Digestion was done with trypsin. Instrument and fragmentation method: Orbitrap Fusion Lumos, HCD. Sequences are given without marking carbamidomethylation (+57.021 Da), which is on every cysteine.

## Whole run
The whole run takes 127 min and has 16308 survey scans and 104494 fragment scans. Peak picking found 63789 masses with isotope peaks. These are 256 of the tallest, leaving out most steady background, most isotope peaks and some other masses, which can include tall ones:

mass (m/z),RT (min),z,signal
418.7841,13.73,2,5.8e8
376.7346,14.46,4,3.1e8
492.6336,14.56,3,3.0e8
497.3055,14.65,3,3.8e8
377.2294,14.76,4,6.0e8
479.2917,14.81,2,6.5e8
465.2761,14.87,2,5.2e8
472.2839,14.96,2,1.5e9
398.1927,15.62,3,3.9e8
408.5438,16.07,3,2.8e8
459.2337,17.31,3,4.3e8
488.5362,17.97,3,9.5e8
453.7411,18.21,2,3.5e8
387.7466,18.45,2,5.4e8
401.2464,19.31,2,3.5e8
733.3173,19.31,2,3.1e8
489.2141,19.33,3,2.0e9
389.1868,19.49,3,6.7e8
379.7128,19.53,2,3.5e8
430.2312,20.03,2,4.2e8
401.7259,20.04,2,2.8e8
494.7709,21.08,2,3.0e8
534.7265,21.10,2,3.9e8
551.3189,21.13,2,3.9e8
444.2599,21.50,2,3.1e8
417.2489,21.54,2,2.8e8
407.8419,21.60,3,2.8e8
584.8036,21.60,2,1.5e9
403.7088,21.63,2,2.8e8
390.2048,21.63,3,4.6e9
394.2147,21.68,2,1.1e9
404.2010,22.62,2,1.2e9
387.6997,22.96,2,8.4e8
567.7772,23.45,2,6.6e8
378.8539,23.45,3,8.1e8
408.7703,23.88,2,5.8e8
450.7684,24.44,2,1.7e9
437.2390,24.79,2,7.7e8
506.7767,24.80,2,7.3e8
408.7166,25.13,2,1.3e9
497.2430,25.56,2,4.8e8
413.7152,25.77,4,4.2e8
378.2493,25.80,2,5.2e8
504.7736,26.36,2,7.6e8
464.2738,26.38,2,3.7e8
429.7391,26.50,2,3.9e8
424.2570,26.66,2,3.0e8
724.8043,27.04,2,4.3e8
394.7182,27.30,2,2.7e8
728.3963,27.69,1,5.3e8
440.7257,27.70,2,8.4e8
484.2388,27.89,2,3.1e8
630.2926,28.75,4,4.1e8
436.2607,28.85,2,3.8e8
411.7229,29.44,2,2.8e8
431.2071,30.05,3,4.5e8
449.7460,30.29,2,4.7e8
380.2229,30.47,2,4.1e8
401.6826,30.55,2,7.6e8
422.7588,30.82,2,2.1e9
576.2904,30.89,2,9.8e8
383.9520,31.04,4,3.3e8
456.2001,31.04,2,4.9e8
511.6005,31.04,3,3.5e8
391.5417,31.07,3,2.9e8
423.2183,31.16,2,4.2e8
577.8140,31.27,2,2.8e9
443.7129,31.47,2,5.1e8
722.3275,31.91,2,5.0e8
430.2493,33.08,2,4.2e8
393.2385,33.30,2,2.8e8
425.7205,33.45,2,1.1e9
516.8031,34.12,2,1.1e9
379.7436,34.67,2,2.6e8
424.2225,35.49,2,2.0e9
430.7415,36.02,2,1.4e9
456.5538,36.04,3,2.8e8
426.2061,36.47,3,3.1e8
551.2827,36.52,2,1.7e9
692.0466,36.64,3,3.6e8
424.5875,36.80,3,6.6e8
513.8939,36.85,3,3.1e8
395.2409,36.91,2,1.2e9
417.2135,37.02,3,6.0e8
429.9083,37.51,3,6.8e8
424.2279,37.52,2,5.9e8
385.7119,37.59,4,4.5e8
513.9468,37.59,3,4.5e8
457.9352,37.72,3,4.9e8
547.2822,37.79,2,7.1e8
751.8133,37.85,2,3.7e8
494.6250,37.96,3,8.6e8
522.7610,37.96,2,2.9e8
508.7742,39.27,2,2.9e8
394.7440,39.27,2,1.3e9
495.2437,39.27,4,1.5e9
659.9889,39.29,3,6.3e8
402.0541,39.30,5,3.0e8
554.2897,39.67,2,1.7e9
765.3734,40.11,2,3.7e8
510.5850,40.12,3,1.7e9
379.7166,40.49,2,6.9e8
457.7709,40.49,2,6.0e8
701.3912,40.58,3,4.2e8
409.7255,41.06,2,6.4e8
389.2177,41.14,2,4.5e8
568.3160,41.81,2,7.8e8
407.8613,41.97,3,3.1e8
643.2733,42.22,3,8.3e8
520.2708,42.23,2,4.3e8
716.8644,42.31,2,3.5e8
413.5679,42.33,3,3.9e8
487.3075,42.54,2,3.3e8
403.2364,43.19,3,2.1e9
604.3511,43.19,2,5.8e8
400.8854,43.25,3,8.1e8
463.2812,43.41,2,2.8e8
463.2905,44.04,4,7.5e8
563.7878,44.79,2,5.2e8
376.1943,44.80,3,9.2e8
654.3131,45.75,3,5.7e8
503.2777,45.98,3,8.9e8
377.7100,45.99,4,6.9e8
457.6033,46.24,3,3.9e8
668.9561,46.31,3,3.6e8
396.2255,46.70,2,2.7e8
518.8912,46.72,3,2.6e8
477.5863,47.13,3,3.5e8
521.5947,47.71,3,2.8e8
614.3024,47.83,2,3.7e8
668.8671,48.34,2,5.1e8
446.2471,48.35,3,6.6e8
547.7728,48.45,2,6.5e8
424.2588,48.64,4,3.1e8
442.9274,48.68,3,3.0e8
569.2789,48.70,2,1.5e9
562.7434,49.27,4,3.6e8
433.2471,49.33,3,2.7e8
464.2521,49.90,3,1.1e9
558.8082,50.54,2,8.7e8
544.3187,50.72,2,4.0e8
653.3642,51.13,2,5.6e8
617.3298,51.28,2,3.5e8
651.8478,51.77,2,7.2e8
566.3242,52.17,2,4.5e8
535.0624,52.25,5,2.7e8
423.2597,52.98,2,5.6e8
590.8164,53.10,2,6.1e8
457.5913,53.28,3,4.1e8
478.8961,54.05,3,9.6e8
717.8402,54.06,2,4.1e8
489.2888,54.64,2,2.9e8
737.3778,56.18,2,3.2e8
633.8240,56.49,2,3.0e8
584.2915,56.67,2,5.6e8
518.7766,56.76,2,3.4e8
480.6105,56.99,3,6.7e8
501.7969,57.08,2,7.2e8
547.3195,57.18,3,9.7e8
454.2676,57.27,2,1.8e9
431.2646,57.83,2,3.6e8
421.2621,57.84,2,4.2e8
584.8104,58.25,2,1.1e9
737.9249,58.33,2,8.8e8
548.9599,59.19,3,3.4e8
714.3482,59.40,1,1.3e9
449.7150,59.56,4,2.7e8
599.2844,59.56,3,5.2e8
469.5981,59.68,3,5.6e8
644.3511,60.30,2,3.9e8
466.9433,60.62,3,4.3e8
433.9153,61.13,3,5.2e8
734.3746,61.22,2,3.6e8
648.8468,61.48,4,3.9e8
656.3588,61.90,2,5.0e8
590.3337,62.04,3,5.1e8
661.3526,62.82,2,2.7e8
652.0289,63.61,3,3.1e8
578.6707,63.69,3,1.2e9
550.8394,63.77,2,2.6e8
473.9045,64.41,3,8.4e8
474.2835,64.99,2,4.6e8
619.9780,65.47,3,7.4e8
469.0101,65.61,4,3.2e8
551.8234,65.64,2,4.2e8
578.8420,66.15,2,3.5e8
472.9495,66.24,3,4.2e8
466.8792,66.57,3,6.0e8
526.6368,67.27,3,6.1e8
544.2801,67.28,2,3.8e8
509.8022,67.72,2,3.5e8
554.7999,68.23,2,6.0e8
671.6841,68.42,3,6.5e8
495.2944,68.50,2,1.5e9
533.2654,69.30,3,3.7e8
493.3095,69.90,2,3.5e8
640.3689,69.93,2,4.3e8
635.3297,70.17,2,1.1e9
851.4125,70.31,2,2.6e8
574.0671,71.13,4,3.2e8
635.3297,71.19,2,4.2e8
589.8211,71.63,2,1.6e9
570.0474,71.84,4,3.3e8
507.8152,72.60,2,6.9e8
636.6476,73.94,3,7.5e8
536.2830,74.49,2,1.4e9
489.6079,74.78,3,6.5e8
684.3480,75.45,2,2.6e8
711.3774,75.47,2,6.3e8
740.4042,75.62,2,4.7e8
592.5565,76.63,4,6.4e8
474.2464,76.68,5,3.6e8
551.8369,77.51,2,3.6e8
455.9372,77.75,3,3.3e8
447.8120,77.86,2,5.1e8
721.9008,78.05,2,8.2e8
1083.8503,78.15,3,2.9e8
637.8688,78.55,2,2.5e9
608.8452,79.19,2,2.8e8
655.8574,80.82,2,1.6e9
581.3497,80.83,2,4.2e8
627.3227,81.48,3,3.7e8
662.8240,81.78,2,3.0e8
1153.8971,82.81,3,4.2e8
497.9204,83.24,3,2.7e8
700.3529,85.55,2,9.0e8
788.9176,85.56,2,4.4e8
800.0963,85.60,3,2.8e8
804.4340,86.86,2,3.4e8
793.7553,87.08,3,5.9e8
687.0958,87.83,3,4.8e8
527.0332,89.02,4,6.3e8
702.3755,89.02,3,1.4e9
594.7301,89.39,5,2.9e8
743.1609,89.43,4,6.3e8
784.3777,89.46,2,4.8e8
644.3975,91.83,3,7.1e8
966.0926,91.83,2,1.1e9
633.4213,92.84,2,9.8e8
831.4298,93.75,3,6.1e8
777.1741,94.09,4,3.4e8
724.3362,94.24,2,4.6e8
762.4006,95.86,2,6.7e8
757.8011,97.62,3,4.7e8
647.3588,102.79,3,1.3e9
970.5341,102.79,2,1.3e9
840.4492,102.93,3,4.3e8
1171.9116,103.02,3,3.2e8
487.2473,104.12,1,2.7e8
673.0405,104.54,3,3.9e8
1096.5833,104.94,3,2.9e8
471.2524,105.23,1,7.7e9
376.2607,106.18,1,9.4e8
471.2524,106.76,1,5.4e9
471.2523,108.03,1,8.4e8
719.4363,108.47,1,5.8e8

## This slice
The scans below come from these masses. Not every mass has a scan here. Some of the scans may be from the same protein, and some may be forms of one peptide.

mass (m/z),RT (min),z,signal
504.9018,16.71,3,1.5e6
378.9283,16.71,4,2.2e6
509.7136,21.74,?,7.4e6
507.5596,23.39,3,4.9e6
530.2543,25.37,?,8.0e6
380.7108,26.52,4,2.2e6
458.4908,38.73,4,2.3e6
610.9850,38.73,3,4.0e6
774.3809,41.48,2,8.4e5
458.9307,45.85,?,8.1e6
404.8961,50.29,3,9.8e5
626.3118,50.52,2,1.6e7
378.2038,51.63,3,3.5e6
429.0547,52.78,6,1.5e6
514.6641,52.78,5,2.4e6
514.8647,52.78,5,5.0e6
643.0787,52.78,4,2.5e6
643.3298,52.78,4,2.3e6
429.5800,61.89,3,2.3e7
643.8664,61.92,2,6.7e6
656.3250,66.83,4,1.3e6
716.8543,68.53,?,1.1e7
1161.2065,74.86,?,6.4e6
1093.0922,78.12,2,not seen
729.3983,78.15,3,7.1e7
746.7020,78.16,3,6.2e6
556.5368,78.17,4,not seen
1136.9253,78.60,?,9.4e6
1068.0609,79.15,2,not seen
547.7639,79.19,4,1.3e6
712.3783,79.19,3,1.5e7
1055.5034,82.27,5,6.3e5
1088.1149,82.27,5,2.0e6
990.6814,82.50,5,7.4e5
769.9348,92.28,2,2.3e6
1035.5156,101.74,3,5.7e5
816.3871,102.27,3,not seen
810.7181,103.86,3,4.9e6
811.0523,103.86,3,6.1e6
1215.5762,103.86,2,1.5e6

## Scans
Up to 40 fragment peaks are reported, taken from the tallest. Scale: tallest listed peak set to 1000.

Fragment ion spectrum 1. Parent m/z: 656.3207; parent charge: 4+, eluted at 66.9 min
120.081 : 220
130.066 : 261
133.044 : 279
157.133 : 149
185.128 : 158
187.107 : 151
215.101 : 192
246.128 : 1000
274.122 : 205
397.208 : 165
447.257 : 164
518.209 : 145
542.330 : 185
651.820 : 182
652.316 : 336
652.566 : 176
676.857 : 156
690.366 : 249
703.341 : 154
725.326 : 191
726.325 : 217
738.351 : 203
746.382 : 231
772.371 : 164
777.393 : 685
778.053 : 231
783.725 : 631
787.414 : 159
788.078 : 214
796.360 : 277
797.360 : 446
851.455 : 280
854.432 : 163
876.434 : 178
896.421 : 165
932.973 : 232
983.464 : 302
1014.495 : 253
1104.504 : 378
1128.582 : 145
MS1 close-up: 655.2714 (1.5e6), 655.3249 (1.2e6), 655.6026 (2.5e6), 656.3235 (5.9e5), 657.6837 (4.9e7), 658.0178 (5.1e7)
Fragment assignments: 120.081 immonium F; 133.044 a1; 246.128 a2; 274.122 b2; 542.330 y5; 651.820 parent-18^4; 703.341 b11^2; 783.725 y20^3; 876.434 y15^2; 932.973 y16^2; 1104.504 y10
Match: CLNNQQLHFLHIGSCEEGPQLK, probable, 90%

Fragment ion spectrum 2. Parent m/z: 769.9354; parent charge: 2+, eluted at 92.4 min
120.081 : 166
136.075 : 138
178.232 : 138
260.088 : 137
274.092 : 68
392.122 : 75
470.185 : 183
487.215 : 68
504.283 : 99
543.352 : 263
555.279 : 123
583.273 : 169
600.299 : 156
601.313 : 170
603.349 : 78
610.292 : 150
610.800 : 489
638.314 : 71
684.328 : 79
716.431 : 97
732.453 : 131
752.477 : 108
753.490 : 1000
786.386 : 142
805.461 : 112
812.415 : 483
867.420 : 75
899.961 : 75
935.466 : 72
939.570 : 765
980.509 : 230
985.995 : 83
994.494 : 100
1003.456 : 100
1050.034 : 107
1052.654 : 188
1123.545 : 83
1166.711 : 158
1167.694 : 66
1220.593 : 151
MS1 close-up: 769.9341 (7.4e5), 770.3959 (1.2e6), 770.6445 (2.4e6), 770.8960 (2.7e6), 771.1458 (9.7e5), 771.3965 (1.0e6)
Fragment assignments: 260.088 b3; 470.185 b5-17; 487.215 b5; 543.352 y5; 583.273 b6-17; 600.299 b6; 753.490 y7; 786.386 b7; 939.570 y8; 1052.654 y9; 1166.711 y10
Match: SGDLNLWPLPVSLK, probable, 90%

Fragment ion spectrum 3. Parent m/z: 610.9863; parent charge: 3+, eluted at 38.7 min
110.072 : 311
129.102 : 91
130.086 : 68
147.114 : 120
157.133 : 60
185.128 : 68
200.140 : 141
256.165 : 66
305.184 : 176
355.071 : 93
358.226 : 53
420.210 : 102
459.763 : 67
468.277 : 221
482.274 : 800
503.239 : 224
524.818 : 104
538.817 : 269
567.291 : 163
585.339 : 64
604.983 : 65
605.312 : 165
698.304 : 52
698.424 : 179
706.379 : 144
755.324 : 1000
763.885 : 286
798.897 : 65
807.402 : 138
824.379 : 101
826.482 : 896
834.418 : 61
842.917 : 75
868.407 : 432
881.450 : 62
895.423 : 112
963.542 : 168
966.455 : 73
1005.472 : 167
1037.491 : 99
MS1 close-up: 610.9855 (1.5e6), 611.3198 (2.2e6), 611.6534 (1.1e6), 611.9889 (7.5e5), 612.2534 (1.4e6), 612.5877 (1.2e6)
Fragment assignments: 110.072 immonium H; 129.102 y1-18; 130.086 y1-17; 147.114 y1; 200.140 y2-18; 305.184 y3; 420.210 y4; 482.274 b8^2; 503.239 y9^2; 538.817 b9^2; 585.339 b5; 604.983 parent-18^3; 605.312 parent-17^3; 698.304 y6; 698.424 b6; 706.379 b12^2; 755.324 y7; 763.885 b13^2; 798.897 b14-17^2; 807.402 b14^2; 826.482 b7; 834.418 b15-17^2; 842.917 b15^2; 868.407 y8; 963.542 b8; 1005.472 y9
Match: VVRETIQHIGYDDSAK, secure, 99%

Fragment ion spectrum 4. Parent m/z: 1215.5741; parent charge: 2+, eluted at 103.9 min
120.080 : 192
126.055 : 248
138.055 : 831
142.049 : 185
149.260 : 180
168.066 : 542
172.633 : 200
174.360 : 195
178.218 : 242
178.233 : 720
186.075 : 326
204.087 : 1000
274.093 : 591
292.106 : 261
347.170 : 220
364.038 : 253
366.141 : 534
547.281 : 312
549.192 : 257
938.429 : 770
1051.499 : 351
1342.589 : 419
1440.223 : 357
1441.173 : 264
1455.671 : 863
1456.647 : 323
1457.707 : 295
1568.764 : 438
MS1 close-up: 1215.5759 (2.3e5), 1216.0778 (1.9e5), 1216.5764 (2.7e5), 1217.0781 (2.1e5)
Fragment assignments: 547.281 y5; 938.429 y8; 1051.499 y9; 1342.589 y11; 1455.671 y12; 1568.764 y13
Match: SGTTWLSEIICMIYNNGDVEK, probable, 90%

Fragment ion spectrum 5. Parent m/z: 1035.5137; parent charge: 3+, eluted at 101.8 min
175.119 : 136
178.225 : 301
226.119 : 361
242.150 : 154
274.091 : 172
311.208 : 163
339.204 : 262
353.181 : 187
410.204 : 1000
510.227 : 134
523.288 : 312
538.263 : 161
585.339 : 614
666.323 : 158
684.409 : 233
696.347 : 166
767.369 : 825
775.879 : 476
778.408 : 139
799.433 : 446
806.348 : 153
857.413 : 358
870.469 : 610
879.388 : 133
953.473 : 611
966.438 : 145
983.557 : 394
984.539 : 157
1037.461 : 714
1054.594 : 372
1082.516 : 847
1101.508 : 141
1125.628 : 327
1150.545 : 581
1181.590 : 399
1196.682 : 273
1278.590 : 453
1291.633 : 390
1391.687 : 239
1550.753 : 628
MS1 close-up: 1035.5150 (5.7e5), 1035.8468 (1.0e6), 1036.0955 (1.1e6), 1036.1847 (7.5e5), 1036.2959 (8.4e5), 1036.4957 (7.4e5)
Fragment assignments: 175.119 y1; 226.119 int. PAG; 242.150 int. AGL; 339.204 int. PAGL; 353.181 b4; 410.204 b5; 523.288 b6; 585.339 y5; 684.409 y6; 799.433 y7; 870.469 y8; 983.557 y9; 1054.594 y10; 1125.628 y11; 1196.682 y12; 1291.633 y26^2
Match: [+42.0106]-AAPAGLPAEAAGAECSEEALAAALADVPELAR, probable, 90%

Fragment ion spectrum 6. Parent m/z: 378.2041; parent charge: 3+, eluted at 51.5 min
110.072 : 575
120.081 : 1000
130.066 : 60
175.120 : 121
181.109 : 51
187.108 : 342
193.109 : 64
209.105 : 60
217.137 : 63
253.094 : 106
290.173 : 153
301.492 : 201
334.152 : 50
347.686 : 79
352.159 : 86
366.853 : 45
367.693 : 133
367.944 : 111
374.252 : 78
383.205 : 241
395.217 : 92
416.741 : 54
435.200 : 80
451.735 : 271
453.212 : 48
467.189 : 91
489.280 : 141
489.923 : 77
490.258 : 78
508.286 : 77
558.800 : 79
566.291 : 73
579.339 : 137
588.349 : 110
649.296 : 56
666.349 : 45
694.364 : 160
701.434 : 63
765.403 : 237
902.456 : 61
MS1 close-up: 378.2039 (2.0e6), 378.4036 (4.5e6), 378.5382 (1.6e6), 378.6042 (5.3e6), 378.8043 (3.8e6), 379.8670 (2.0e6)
Fragment assignments: 175.120 y1; 374.252 y3; 416.741 y7^2; 489.280 y4; 588.349 y5; 701.434 y6
Match: NWMLVDKAR, probable, 90%

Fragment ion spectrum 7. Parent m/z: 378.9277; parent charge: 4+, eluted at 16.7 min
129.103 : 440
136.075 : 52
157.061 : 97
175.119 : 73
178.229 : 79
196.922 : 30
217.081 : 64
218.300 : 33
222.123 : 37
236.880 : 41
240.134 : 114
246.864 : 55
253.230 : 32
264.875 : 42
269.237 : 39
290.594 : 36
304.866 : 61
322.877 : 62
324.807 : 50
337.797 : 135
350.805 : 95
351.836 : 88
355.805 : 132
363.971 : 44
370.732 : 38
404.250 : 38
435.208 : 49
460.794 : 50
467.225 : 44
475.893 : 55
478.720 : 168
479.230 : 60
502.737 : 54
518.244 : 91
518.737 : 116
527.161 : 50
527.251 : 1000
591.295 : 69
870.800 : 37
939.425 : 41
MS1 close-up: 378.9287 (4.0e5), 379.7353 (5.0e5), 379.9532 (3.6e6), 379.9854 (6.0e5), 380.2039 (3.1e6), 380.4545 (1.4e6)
Fragment assignments: 136.075 immonium Y; 175.119 y1; 351.836 y8^3; 435.208 y6^2; 475.893 y11^3; 478.720 y7^2; 518.244 y8-18^2; 518.737 y8-17^2; 527.251 y8^2; 591.295 y9^2; 939.425 y7-17
Match: SDEKPSYCNTRR, probable, 90%

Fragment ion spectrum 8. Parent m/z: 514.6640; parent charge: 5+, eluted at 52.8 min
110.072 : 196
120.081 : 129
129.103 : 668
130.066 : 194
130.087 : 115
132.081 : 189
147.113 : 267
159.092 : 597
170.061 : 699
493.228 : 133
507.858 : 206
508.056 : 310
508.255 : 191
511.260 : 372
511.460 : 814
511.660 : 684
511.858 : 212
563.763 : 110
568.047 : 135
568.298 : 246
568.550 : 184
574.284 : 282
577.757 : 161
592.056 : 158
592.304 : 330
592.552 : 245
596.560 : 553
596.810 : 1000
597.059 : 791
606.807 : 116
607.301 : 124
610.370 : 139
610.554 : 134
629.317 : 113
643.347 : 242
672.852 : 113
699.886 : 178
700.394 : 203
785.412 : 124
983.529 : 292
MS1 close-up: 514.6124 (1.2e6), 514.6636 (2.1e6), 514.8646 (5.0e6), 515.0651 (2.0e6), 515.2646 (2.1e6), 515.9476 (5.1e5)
Fragment assignments: 110.072 immonium H; 120.081 immonium F; 129.103 y1-18; 130.087 y1-17; 147.113 y1; 159.092 immonium W; 511.260 parent-17^5; 511.460 parent-17^5 isotope; 511.660 parent-17^5 2nd isotope; 511.858 parent-17^5 3rd isotope; 577.757 b9-17^2; 643.347 y11^2; 699.886 y12^2; 700.394 y12^2 isotope; 983.529 y8
Match: WNYRPESTHLSSKPFETSFKK, uncertain, 60%

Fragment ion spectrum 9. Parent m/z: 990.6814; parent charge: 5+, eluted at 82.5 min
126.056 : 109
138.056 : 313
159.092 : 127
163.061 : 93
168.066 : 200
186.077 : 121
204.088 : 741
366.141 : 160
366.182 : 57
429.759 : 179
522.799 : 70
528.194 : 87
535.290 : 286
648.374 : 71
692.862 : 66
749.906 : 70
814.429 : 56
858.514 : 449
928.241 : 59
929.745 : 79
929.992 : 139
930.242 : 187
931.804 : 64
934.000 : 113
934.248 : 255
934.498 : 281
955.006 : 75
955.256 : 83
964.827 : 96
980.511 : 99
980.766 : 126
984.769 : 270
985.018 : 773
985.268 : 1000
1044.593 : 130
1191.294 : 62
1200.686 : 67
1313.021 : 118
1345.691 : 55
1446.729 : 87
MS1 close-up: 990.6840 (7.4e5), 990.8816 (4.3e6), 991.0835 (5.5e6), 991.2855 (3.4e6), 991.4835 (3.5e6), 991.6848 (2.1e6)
Fragment assignments: 138.056 HexNAc fragment oxonium; 159.092 immonium W; 168.066 HexNAc-2H2O oxonium; 186.077 HexNAc-H2O oxonium; 204.088 HexNAc oxonium; 366.141 HexHexNAc oxonium; 366.182 b3; 429.759 y8^2; 522.799 y9^2; 528.194 Hex2HexNAc oxonium; 535.290 y5; 648.374 y6; 692.862 b12^2; 858.514 y8; 934.000 Y0^4; 934.248 Y0^4 isotope; 934.498 Y0^4 2nd isotope; 984.769 Y1^4; 985.018 Y1^4 isotope; 985.268 Y1^4 2nd isotope; 1044.593 y9; 1200.686 y11
Match: DIHVVHFHGQTLLEN[+1216.4229]GTQQHQLGVWPLLPGSFK, probable, 90%

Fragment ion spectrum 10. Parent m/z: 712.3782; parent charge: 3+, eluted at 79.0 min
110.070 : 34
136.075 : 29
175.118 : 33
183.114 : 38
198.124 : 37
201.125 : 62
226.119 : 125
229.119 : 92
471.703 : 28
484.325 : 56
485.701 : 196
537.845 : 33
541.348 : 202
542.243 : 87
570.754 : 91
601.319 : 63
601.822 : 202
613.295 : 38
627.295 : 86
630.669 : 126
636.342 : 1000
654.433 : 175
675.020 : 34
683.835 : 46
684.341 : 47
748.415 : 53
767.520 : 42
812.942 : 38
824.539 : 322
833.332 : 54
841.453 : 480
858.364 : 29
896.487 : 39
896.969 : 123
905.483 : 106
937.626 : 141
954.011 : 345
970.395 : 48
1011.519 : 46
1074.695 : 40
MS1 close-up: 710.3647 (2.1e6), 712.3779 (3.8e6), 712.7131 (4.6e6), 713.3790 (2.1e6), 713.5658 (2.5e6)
Fragment assignments: 110.070 immonium H; 136.075 immonium Y; 175.118 y1; 198.124 int. PQ-28; 201.125 a2; 226.119 int. PQ; 229.119 b2; 484.325 y4; 537.845 y10^2; 541.348 y5; 636.342 y17^3; 654.433 y6; 748.415 y13^2; 767.520 y7; 812.942 y14^2; 824.539 y8; 841.453 y15^2; 896.487 y16-18^2; 896.969 y16-17^2; 905.483 y16^2; 937.626 y9; 954.011 y17^2; 1011.519 y18^2; 1074.695 y10
Match: LDPQGEYEEHLGILGPVIR, secure, 99%

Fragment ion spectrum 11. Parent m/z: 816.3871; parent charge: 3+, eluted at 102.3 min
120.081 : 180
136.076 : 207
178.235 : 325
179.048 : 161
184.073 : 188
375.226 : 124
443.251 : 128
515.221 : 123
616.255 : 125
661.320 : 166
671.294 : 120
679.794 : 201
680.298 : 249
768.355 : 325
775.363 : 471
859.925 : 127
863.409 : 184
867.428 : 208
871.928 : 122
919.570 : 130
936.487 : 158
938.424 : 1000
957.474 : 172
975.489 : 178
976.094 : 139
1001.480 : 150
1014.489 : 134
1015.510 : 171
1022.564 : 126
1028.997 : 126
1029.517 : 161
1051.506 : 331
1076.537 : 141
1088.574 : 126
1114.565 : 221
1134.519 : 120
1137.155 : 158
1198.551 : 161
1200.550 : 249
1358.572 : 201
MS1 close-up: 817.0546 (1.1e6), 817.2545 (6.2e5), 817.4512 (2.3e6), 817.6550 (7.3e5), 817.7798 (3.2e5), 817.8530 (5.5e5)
Fragment assignments: 136.076 immonium Y; 375.226 y3; 443.251 int. LSEI; 515.221 b5-18; 661.320 y6; 679.794 y11^2; 680.298 y11^2 isotope; 775.363 y7; 938.424 y8; 957.474 b9-18; 975.489 b9; 1051.506 y9; 1088.574 b10; 1198.551 y10; 1358.572 y11
Match: SGTTWLSEIICM[+15.9949]IYNNGDVEK with an M+1 precursor, probable, 90%

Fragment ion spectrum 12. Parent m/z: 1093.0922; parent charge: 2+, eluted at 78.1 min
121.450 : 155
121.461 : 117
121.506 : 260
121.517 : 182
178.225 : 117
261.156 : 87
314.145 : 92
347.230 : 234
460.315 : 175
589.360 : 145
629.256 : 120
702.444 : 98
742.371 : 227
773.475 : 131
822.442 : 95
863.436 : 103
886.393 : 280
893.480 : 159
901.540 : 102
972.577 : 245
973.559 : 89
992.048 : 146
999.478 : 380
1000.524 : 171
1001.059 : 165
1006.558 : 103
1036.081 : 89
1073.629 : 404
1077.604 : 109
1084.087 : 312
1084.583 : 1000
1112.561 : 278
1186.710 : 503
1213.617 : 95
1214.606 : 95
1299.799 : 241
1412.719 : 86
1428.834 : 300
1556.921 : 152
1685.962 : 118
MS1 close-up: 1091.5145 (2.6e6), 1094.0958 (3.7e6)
Fragment assignments: 314.145 b3; 347.230 y3; 460.315 y4; 589.360 y5; 629.256 b6; 702.444 y6; 742.371 b14^2; 773.475 y7; 863.436 b16^2; 886.393 b8; 901.540 y8; 972.577 y9; 992.048 y18-17^2; 999.478 b9; 1036.081 y19^2; 1073.629 y10; 1084.087 parent-18^2; 1084.583 parent-17^2; 1112.561 b10; 1186.710 y11; 1213.617 b11; 1299.799 y12; 1412.719 b13; 1428.834 y13; 1556.921 y14; 1685.962 y15
Match: NAQGEEKEILTAQALELSLK, secure, 99%

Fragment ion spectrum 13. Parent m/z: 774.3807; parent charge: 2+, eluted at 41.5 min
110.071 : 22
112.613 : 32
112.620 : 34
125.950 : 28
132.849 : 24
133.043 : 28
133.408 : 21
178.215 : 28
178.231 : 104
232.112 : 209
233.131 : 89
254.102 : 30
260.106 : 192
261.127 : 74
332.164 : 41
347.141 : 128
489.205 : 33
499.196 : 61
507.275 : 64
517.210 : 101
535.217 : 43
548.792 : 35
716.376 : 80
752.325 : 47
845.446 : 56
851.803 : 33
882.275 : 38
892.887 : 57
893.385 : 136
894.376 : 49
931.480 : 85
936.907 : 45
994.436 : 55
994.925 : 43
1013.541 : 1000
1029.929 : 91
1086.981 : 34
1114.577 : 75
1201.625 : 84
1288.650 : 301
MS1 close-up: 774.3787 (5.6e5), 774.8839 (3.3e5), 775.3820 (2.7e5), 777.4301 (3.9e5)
Fragment assignments: 133.043 a1; 232.112 a2; 260.106 b2; 347.141 b3; 507.275 y10^2; 517.210 b5-18; 535.217 b5; 548.792 y11-18^2; 845.446 y8; 1013.541 y10; 1114.577 y11; 1201.625 y12; 1288.650 y13
Match: CVSSTPAGTIEAQAR, probable, 90%

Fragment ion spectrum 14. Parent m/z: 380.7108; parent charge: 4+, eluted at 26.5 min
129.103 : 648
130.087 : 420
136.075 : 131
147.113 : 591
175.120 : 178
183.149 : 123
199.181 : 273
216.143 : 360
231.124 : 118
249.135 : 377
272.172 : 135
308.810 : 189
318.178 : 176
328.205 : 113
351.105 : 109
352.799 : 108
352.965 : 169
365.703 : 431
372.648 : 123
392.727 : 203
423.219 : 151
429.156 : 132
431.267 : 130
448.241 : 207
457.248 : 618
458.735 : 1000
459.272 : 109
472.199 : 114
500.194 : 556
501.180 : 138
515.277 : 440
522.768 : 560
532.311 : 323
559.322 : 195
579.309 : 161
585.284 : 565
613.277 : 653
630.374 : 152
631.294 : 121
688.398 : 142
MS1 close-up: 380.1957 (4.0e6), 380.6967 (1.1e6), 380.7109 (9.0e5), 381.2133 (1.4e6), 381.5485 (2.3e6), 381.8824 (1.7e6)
Fragment assignments: 175.120 y1; 249.135 b2-17; 272.172 y2; 328.205 y5^2; 392.727 y6^2; 448.241 y7-18^2; 457.248 y7^2; 459.272 b4-17; 522.768 y8^2; 579.309 y9^2
Match: KHPLMEEQVRPR, secure, 99%

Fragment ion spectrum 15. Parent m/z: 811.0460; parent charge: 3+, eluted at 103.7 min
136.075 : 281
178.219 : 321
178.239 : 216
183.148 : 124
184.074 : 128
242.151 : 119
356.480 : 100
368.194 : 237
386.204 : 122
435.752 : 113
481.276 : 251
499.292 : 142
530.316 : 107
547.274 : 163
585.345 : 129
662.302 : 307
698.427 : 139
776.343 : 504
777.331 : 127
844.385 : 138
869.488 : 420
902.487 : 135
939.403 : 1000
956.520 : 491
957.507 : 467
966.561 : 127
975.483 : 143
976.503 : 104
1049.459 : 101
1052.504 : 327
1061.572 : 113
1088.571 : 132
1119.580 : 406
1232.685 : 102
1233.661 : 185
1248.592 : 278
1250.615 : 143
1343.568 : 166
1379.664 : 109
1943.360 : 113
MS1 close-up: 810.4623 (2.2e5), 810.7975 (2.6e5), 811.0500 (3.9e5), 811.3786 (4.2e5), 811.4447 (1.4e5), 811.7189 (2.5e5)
Against scan 4, this peptide measures about 0.98 Da heavier. Shared peaks include that scan's y5. Moved by the same mass: that scan's y8 to 939.403, y9 to 1052.504, y11 to 1343.568.
Fragment assignments: 136.075 immonium Y; 547.274 y5; 662.302 y6; 776.343 y7; 844.385 b8-18; 939.403 y8; 975.483 b9; 1052.504 y9; 1088.571 b10; 1248.592 b11; 1343.568 y11
Match: SGTTWLSEIICMIYNN[+0.9840]GDVEK, probable, 90%

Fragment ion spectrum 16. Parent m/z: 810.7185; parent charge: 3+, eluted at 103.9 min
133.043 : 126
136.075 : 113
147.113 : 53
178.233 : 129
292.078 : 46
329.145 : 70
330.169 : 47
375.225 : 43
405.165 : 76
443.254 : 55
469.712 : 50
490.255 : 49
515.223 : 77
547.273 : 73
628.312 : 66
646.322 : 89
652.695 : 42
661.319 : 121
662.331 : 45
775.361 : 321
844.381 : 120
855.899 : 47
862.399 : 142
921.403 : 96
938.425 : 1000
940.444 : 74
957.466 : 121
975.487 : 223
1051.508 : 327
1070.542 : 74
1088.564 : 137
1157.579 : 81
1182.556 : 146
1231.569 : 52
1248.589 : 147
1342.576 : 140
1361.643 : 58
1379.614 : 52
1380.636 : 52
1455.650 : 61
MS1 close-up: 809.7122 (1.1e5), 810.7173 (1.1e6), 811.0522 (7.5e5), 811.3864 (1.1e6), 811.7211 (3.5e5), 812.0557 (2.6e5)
Same neutral mass as scan 4, at another charge and at about the same time. Shared peaks include that scan's y5, y8, y9, y11 and y12.
Fragment assignments: 133.043 immonium C(cam); 136.075 immonium Y; 147.113 y1; 292.078 int. CM; 329.145 b4-18; 330.169 int. LSE; 375.225 y3; 405.165 int. ICM; 443.254 int. LSEI; 469.712 y8^2; 490.255 y4; 515.223 b5-18; 547.273 y5; 628.312 b6-18; 646.322 b6; 661.319 y6; 775.361 y7; 844.381 b8-18; 862.399 b8; 921.403 y8-17; 938.425 y8; 940.444 y16-18^2; 957.466 b9-18; 975.487 b9; 1051.508 y9; 1070.542 b10-18; 1088.564 b10; 1182.556 y10; 1248.589 b11; 1342.576 y11; 1361.643 b12-18; 1379.614 b12; 1455.650 y12
Match: SGTTWLSEIICMIYNNGDVEK, secure, 99%

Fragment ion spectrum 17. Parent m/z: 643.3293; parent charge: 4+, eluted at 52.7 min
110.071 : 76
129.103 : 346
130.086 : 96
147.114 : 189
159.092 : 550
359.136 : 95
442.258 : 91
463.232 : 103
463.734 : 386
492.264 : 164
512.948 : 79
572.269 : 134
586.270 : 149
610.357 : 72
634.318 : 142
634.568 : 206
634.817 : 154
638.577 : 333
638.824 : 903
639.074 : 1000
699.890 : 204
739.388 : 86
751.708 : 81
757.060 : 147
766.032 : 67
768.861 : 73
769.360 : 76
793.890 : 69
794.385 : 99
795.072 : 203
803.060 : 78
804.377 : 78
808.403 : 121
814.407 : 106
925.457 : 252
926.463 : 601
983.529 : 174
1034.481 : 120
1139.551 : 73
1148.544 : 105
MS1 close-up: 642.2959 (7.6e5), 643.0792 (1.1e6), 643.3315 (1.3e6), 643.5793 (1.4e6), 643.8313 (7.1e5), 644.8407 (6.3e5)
Fragment assignments: 110.071 immonium H; 129.103 y1-18; 130.086 y1-17; 147.114 y1; 159.092 immonium W; 492.264 y8^2; 586.270 b9^2; 610.357 y5; 638.577 parent-18^4; 638.824 parent-17^4; 639.074 parent-17^4 isotope; 699.890 y12^2; 739.388 y6; 757.060 y19^3; 793.890 b13^2; 794.385 b13^2 isotope; 795.072 y20^3; 808.403 b20^3; 983.529 y8; 1034.481 b8; 1139.551 b19-17^2
Match: WNYRPESTHLSSKPFETSFKK with an M+1 precursor, probable, 90%

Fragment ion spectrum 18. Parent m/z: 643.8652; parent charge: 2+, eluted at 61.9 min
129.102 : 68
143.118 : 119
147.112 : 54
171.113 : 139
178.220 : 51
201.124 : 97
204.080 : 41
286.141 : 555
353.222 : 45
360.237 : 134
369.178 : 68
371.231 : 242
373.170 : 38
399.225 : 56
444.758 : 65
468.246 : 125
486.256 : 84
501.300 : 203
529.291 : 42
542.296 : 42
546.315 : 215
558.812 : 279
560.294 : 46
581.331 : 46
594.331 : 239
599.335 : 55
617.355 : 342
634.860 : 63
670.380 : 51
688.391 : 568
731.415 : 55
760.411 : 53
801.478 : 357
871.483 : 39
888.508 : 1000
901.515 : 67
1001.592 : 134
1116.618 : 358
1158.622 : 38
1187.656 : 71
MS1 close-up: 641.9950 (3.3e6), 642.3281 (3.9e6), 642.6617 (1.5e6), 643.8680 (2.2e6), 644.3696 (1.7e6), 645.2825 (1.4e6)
Fragment assignments: 129.102 y1-18; 143.118 a2; 147.112 y1; 171.113 b2; 201.124 int. IS; 286.141 b3; 360.237 y3; 371.231 a4; 399.225 b4; 444.758 y8^2; 468.246 b5-18; 486.256 b5; 501.300 y9^2; 529.291 y4-17; 546.315 y4; 558.812 y10^2; 581.331 b6-18; 594.331 y11^2; 617.355 y5; 634.860 parent-18^2; 670.380 b7; 688.391 y6; 801.478 y7; 871.483 y8-17; 888.508 y8; 1001.592 y9; 1116.618 y10; 1187.656 y11
Match: VADISLAAWGRK, secure, 99%

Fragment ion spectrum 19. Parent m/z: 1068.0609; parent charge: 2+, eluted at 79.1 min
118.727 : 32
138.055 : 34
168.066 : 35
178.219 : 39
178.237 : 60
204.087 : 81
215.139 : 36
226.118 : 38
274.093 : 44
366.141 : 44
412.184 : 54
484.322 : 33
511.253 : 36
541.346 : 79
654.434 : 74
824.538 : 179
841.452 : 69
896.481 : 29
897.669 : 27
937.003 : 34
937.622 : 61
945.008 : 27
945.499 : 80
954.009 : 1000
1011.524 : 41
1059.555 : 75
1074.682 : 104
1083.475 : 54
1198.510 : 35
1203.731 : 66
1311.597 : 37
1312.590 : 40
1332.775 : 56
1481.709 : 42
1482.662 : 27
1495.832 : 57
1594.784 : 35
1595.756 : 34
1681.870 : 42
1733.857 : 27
Same neutral mass as scan 10, at another charge and at about the same time. The peaks in common include scan 10's y5, y6, y8, y9, y10, y15^2, y17^2 and y18^2.
Fragment assignments: 226.118 int. PQ; 412.184 int. PQGE; 484.322 y4; 511.253 b5; 541.346 y5; 654.434 y6; 824.538 y8; 841.452 y15^2; 896.481 y16-18^2; 937.622 y9; 945.008 y17-18^2; 945.499 y17-17^2; 954.009 y17^2; 1011.524 y18^2; 1059.555 parent-17^2; 1074.682 y10; 1198.510 b10; 1203.731 y11; 1311.597 b11; 1312.590 b11 isotope; 1332.775 y12; 1481.709 b13; 1495.832 y13; 1594.784 b14
Match: LDPQGEYEEHLGILGPVIR, secure, 99%

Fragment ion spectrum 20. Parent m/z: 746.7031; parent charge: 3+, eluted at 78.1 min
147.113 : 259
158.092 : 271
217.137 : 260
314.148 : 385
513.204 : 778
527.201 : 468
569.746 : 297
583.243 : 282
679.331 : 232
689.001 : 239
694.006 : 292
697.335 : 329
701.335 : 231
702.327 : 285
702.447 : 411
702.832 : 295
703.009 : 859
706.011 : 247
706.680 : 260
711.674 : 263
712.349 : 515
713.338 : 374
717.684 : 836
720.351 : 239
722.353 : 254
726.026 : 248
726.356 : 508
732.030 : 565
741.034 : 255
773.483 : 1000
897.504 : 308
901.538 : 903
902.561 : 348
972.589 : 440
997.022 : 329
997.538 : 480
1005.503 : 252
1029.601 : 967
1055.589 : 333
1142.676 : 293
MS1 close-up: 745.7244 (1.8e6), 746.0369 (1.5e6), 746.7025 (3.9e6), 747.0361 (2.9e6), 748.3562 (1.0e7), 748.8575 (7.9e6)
Fragment assignments: 147.113 y1; 158.092 a2; 314.148 b3; 583.243 b10^2; 702.447 y6; 741.034 parent-17^3; 773.483 y7; 901.538 y8; 972.589 y9
Match: NAQGEEKEILTAQALELSLK + an iron(III) ion in place of three protons (+52.911 Da) (site open), uncertain, 40%

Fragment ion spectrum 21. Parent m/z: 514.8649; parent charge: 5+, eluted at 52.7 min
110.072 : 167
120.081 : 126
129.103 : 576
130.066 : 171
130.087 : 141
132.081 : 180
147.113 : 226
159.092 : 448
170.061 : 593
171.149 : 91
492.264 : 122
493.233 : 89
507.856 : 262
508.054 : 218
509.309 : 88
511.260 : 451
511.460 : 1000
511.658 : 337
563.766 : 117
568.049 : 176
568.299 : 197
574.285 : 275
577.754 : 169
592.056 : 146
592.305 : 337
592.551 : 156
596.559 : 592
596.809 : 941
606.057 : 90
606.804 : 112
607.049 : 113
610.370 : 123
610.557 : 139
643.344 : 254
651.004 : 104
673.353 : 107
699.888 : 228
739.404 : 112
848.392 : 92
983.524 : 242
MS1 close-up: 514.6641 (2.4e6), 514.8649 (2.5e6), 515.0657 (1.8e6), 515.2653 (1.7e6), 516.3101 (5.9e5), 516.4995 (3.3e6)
Fragment assignments: 110.072 immonium H; 120.081 immonium F; 129.103 y1-18; 130.087 y1-17; 147.113 y1; 159.092 immonium W; 492.264 y8^2; 509.309 y4; 511.260 parent-17^5; 511.460 parent-17^5 isotope; 511.658 parent-17^5 2nd isotope; 577.754 b9-17^2; 643.344 y11^2; 699.888 y12^2; 739.404 y6; 983.524 y8
Match: WNYRPESTHLSSKPFETSFKK with an M+1 precursor, probable, 90%

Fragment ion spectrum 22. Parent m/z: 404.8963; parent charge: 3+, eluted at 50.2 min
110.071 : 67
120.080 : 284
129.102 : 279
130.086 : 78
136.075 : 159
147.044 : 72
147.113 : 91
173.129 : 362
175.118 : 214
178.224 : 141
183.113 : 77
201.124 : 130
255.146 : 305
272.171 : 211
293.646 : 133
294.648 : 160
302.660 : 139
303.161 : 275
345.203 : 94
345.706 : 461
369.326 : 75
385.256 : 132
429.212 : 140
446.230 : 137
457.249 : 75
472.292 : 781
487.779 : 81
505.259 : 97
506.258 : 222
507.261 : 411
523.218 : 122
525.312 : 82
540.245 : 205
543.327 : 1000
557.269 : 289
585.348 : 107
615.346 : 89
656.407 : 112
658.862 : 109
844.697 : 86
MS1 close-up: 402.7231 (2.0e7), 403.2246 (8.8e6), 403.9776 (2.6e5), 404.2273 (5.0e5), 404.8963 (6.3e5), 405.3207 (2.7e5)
Fragment assignments: 173.129 a2; 175.118 y1; 183.113 b2-18; 201.124 b2; 255.146 y2-17; 272.171 y2; 385.256 y3; 429.212 b4; 472.292 y4; 525.312 y5-18; 540.245 b5-17; 543.327 y5; 557.269 b5; 656.407 y6
Match: LSNNQLASLPR, secure, 99%

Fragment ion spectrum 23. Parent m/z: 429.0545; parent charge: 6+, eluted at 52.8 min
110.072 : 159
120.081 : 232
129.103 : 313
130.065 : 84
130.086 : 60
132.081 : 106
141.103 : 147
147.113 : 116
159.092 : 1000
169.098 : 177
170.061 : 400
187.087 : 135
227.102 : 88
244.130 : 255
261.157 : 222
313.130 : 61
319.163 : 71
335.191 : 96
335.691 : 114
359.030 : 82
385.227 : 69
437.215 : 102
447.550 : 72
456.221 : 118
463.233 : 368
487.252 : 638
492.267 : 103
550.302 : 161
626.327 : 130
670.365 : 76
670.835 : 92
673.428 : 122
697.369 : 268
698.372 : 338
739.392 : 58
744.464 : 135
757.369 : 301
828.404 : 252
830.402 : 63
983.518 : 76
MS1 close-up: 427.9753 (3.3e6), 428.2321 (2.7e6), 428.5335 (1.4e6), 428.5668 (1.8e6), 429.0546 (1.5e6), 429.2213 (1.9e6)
Fragment assignments: 110.072 immonium H; 120.081 immonium F; 129.103 y1-18; 130.086 y1-17; 147.113 y1; 159.092 immonium W; 492.267 y8^2; 739.392 y6; 983.518 y8
Match: WNYRPESTHLSSKPFETSFKK, uncertain, 60%
Apparently also in the isolation window: GIHELFVPENK, 3+, precursor 428.23. Ions: 261.157 y2; 437.215 b4; 487.252 y4; 550.302 b5; 697.369 b6

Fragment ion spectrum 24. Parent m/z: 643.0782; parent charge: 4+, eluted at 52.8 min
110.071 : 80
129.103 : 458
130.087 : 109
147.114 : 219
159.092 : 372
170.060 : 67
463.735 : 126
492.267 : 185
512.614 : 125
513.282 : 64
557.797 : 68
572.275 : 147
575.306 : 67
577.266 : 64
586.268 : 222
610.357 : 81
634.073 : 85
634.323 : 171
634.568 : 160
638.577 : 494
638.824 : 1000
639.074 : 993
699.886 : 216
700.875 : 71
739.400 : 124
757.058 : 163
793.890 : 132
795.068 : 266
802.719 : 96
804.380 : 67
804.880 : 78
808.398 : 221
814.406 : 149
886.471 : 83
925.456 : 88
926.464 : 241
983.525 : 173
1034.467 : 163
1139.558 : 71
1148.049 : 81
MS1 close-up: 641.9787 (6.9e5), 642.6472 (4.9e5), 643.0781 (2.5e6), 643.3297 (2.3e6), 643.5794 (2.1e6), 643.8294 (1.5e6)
Fragment assignments: 110.071 immonium H; 129.103 y1-18; 130.087 y1-17; 147.114 y1; 159.092 immonium W; 492.267 y8^2; 512.614 y13^3; 575.306 y15^3; 577.266 b9-18^2; 586.268 b9^2; 610.357 y5; 638.577 parent-18^4; 638.824 parent-17^4; 639.074 parent-17^4 isotope; 699.886 y12^2; 739.400 y6; 757.058 y19^3; 793.890 b13^2; 795.068 y20^3; 808.398 b20^3; 886.471 y7; 983.525 y8; 1034.467 b8; 1148.049 b19^2
Match: WNYRPESTHLSSKPFETSFKK, secure, 99%

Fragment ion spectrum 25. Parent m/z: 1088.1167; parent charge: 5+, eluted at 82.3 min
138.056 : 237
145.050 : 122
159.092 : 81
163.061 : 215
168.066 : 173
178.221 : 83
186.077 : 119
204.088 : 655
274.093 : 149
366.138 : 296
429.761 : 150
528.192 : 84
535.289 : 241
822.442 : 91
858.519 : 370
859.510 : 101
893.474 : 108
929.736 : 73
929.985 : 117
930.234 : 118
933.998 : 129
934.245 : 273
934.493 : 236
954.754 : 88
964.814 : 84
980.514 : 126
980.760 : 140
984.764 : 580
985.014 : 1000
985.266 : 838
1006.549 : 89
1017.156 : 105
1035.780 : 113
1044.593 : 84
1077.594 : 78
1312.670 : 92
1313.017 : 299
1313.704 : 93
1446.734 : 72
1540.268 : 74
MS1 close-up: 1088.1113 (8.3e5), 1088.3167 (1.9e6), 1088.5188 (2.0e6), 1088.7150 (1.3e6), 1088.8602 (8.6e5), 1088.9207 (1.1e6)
Fragment assignments: nothing assigned
Match: unknown

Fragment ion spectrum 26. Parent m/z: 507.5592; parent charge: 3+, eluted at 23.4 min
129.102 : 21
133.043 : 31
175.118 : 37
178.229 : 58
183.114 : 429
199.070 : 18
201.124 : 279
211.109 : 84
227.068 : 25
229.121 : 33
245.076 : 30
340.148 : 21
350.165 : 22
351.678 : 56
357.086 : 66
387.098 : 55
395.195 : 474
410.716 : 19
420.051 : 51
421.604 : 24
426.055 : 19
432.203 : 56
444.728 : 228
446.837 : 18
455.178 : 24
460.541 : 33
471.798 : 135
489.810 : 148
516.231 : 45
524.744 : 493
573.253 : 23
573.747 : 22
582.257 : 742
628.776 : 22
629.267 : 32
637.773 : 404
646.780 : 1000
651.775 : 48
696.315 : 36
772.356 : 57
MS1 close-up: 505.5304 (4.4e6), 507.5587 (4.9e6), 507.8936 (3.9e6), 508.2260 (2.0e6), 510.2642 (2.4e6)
Fragment assignments: 133.043 immonium C(cam); 175.118 y1; 201.124 a2; 211.109 b2-18; 227.068 int. ED-18; 229.121 b2; 245.076 int. ED; 340.148 b3-18; 351.678 y5^2; 395.195 y6^2; 432.203 y3; 444.728 y7^2; 455.178 b4-18; 516.231 y8-17^2; 524.744 y8^2; 573.253 y9-18^2; 573.747 y9-17^2; 582.257 y9^2; 637.773 y10-18^2; 646.780 y10^2; 696.315 y11^2; 772.356 y6-17
Match: EVEDCVSNRPCR, secure, 99%

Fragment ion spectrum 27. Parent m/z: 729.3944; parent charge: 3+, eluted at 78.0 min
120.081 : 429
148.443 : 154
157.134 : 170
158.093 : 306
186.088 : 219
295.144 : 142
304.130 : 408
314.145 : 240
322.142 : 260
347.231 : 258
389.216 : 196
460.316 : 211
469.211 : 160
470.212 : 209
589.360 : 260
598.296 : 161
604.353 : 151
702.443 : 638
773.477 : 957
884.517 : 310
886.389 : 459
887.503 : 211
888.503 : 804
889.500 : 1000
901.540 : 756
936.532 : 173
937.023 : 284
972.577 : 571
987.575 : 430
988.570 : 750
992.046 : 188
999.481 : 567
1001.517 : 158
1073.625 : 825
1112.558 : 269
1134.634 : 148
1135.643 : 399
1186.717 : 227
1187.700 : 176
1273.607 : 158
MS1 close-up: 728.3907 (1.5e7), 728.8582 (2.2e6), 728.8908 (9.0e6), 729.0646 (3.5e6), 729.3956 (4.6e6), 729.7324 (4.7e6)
Fragment assignments: 158.093 a2; 186.088 b2; 314.145 b3; 347.231 y3; 460.316 y4; 589.360 y5; 598.296 b11-18^2; 702.443 y6; 773.477 y7; 884.517 y8-17; 886.389 b8; 901.540 y8; 936.532 y17^2; 972.577 y9; 992.046 y18-17^2; 999.481 b9; 1073.625 y10; 1112.558 b10; 1186.717 y11
Match: NAQGEEKEILTAQALELSLK with an M+1 precursor, probable, 90%

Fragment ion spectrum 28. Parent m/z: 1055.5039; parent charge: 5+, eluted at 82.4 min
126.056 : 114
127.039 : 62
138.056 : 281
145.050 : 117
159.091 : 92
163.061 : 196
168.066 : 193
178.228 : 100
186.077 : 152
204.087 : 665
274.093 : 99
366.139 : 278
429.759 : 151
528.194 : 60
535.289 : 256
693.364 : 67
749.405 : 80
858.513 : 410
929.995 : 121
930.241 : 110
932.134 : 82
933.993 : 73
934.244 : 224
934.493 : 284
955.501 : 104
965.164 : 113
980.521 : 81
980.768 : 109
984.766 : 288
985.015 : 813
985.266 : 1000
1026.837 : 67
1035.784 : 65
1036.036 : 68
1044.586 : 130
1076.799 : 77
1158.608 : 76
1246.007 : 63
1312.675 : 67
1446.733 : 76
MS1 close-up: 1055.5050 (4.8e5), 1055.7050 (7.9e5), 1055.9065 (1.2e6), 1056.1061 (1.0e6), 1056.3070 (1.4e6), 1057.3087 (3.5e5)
Fragment assignments: nothing assigned
Match: unassigned

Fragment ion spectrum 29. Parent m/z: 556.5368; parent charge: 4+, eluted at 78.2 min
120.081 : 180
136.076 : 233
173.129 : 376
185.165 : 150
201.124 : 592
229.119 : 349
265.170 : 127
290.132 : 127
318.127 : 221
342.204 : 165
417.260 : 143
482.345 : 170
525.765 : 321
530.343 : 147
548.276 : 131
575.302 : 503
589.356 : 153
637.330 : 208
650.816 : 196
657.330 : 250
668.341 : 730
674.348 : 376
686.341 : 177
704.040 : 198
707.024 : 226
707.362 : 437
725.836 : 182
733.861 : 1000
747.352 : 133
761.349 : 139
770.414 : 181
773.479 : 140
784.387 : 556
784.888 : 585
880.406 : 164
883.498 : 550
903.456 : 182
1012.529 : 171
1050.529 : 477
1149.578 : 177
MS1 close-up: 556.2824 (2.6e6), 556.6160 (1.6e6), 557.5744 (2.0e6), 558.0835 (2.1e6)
Fragment assignments: nothing assigned
Match: no peptide assigned

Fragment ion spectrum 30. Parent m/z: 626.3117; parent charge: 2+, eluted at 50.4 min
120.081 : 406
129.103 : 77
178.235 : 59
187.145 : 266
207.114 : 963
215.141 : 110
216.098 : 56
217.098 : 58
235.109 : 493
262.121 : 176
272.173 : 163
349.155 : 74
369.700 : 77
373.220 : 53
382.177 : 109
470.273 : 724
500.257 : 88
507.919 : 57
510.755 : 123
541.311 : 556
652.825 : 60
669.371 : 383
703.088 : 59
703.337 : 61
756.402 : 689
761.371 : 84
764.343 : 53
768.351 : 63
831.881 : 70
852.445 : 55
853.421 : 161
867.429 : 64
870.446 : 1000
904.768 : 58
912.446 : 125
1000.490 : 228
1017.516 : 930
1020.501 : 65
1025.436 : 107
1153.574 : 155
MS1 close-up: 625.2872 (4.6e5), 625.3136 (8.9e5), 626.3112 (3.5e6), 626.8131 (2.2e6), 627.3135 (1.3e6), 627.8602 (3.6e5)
Fragment assignments: 120.081 immonium F; 207.114 a2; 216.098 int. SQ; 217.098 b2-18; 235.109 b2; 262.121 int. FN; 272.173 y2; 369.700 y7-18^2; 373.220 y3; 382.177 b3; 470.273 y4; 500.257 y9-18^2; 541.311 y5; 669.371 y6; 756.402 y7; 764.343 b7-18; 853.421 y8-17; 870.446 y8; 1000.490 y9-17; 1017.516 y9
Match: SFFNSQAPTPR, secure, 99%

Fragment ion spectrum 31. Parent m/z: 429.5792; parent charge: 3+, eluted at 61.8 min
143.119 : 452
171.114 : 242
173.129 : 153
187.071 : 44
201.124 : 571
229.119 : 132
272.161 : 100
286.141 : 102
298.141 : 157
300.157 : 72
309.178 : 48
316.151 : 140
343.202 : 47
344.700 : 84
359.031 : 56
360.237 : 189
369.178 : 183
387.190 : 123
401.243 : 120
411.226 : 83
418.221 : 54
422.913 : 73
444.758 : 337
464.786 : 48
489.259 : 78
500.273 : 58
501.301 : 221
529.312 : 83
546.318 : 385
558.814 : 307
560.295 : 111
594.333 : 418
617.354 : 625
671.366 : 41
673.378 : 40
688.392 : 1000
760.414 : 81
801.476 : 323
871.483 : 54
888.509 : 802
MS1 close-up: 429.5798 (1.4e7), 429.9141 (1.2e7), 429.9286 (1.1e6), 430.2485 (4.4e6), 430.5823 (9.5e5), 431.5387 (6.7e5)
Same neutral mass as scan 18, at another charge and at about the same time. Recurring here: scan 18's y5, y6, y7, y8, y8^2, y9^2, y10^2 and y11^2.
Fragment assignments: 143.119 a2; 171.114 b2; 173.129 int. IS-28; 187.071 int. AD; 201.124 int. IS; 229.119 int. DI; 272.161 int. SLA; 286.141 b3; 298.141 int. DIS-18; 300.157 int. ADI; 309.178 y5^2; 316.151 int. DIS; 344.700 y6^2; 360.237 y3; 387.190 int. ADIS; 401.243 y7^2; 444.758 y8^2; 501.301 y9^2; 546.318 y4; 558.814 y10^2; 594.333 y11^2; 617.354 y5; 671.366 y6-17; 688.392 y6; 801.476 y7; 871.483 y8-17; 888.509 y8
Match: VADISLAAWGRK, secure, 99%

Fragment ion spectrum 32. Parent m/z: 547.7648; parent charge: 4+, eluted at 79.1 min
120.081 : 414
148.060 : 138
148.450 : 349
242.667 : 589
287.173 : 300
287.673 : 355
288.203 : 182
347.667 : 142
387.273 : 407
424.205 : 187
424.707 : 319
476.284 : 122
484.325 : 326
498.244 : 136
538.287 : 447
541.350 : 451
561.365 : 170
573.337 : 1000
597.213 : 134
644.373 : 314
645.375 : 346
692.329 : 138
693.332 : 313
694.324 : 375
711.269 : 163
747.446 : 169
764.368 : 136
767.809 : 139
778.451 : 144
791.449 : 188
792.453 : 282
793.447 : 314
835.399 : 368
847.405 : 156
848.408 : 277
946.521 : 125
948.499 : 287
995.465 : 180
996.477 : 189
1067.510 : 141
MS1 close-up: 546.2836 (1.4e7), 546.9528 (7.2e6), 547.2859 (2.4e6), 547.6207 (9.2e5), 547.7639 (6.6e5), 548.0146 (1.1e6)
Fragment assignments: 242.667 y4^2; 288.203 y2; 387.273 y3; 484.325 y4; 541.350 y5; 692.329 y18^3; 693.332 y12^2; 711.269 b12^2; 767.809 b13^2
Match: LDPQGEYEEHLGILGPVIR, carrying an iron(III) ion in place of three protons (+52.911 Da) at an undetermined site, uncertain, 40%

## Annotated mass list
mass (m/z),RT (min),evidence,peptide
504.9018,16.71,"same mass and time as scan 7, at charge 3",SDEKPSYCNTRR
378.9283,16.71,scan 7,SDEKPSYCNTRR
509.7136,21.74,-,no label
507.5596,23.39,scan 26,EVEDCVSNRPCR
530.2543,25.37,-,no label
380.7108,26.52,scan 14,KHPLMEEQVRPR
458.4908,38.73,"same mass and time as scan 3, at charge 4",VVRETIQHIGYDDSAK
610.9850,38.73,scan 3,VVRETIQHIGYDDSAK
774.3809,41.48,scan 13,CVSSTPAGTIEAQAR
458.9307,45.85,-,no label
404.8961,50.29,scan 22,LSNNQLASLPR
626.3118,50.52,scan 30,SFFNSQAPTPR
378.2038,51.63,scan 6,NWMLVDKAR
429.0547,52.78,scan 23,WNYRPESTHLSSKPFETSFKK (uncertain)
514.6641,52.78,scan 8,WNYRPESTHLSSKPFETSFKK (uncertain)
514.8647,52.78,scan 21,WNYRPESTHLSSKPFETSFKK with an M+1 precursor
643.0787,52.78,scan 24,WNYRPESTHLSSKPFETSFKK
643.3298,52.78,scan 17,WNYRPESTHLSSKPFETSFKK with an M+1 precursor
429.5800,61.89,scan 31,VADISLAAWGRK
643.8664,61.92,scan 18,VADISLAAWGRK
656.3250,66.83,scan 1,CLNNQQLHFLHIGSCEEGPQLK
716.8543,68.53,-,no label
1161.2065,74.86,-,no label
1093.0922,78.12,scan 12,NAQGEEKEILTAQALELSLK
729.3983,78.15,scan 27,NAQGEEKEILTAQALELSLK with an M+1 precursor
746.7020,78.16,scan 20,"NAQGEEKEILTAQALELSLK and an iron(III) ion in place of three protons (+52.911 Da), position not fixed by the fragments (only a guess)"
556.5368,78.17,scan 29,no label
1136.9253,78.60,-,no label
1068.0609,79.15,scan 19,LDPQGEYEEHLGILGPVIR
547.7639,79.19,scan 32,"LDPQGEYEEHLGILGPVIR, carrying an iron(III) ion in place of three protons (+52.911 Da) at an undetermined site (only a guess)"
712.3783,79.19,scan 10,LDPQGEYEEHLGILGPVIR
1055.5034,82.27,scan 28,no label
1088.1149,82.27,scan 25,no label
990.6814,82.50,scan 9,DIHVVHFHGQTLLEN[+1216.4229]GTQQHQLGVWPLLPGSFK
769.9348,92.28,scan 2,SGDLNLWPLPVSLK
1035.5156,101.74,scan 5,[+42.0106]-AAPAGLPAEAAGAECSEEALAAALADVPELAR
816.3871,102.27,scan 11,SGTTWLSEIICM[+15.9949]IYNNGDVEK with an M+1 precursor
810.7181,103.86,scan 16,SGTTWLSEIICMIYNNGDVEK
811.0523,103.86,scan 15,SGTTWLSEIICMIYNN[+0.9840]GDVEK
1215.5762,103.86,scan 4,SGTTWLSEIICMIYNNGDVEK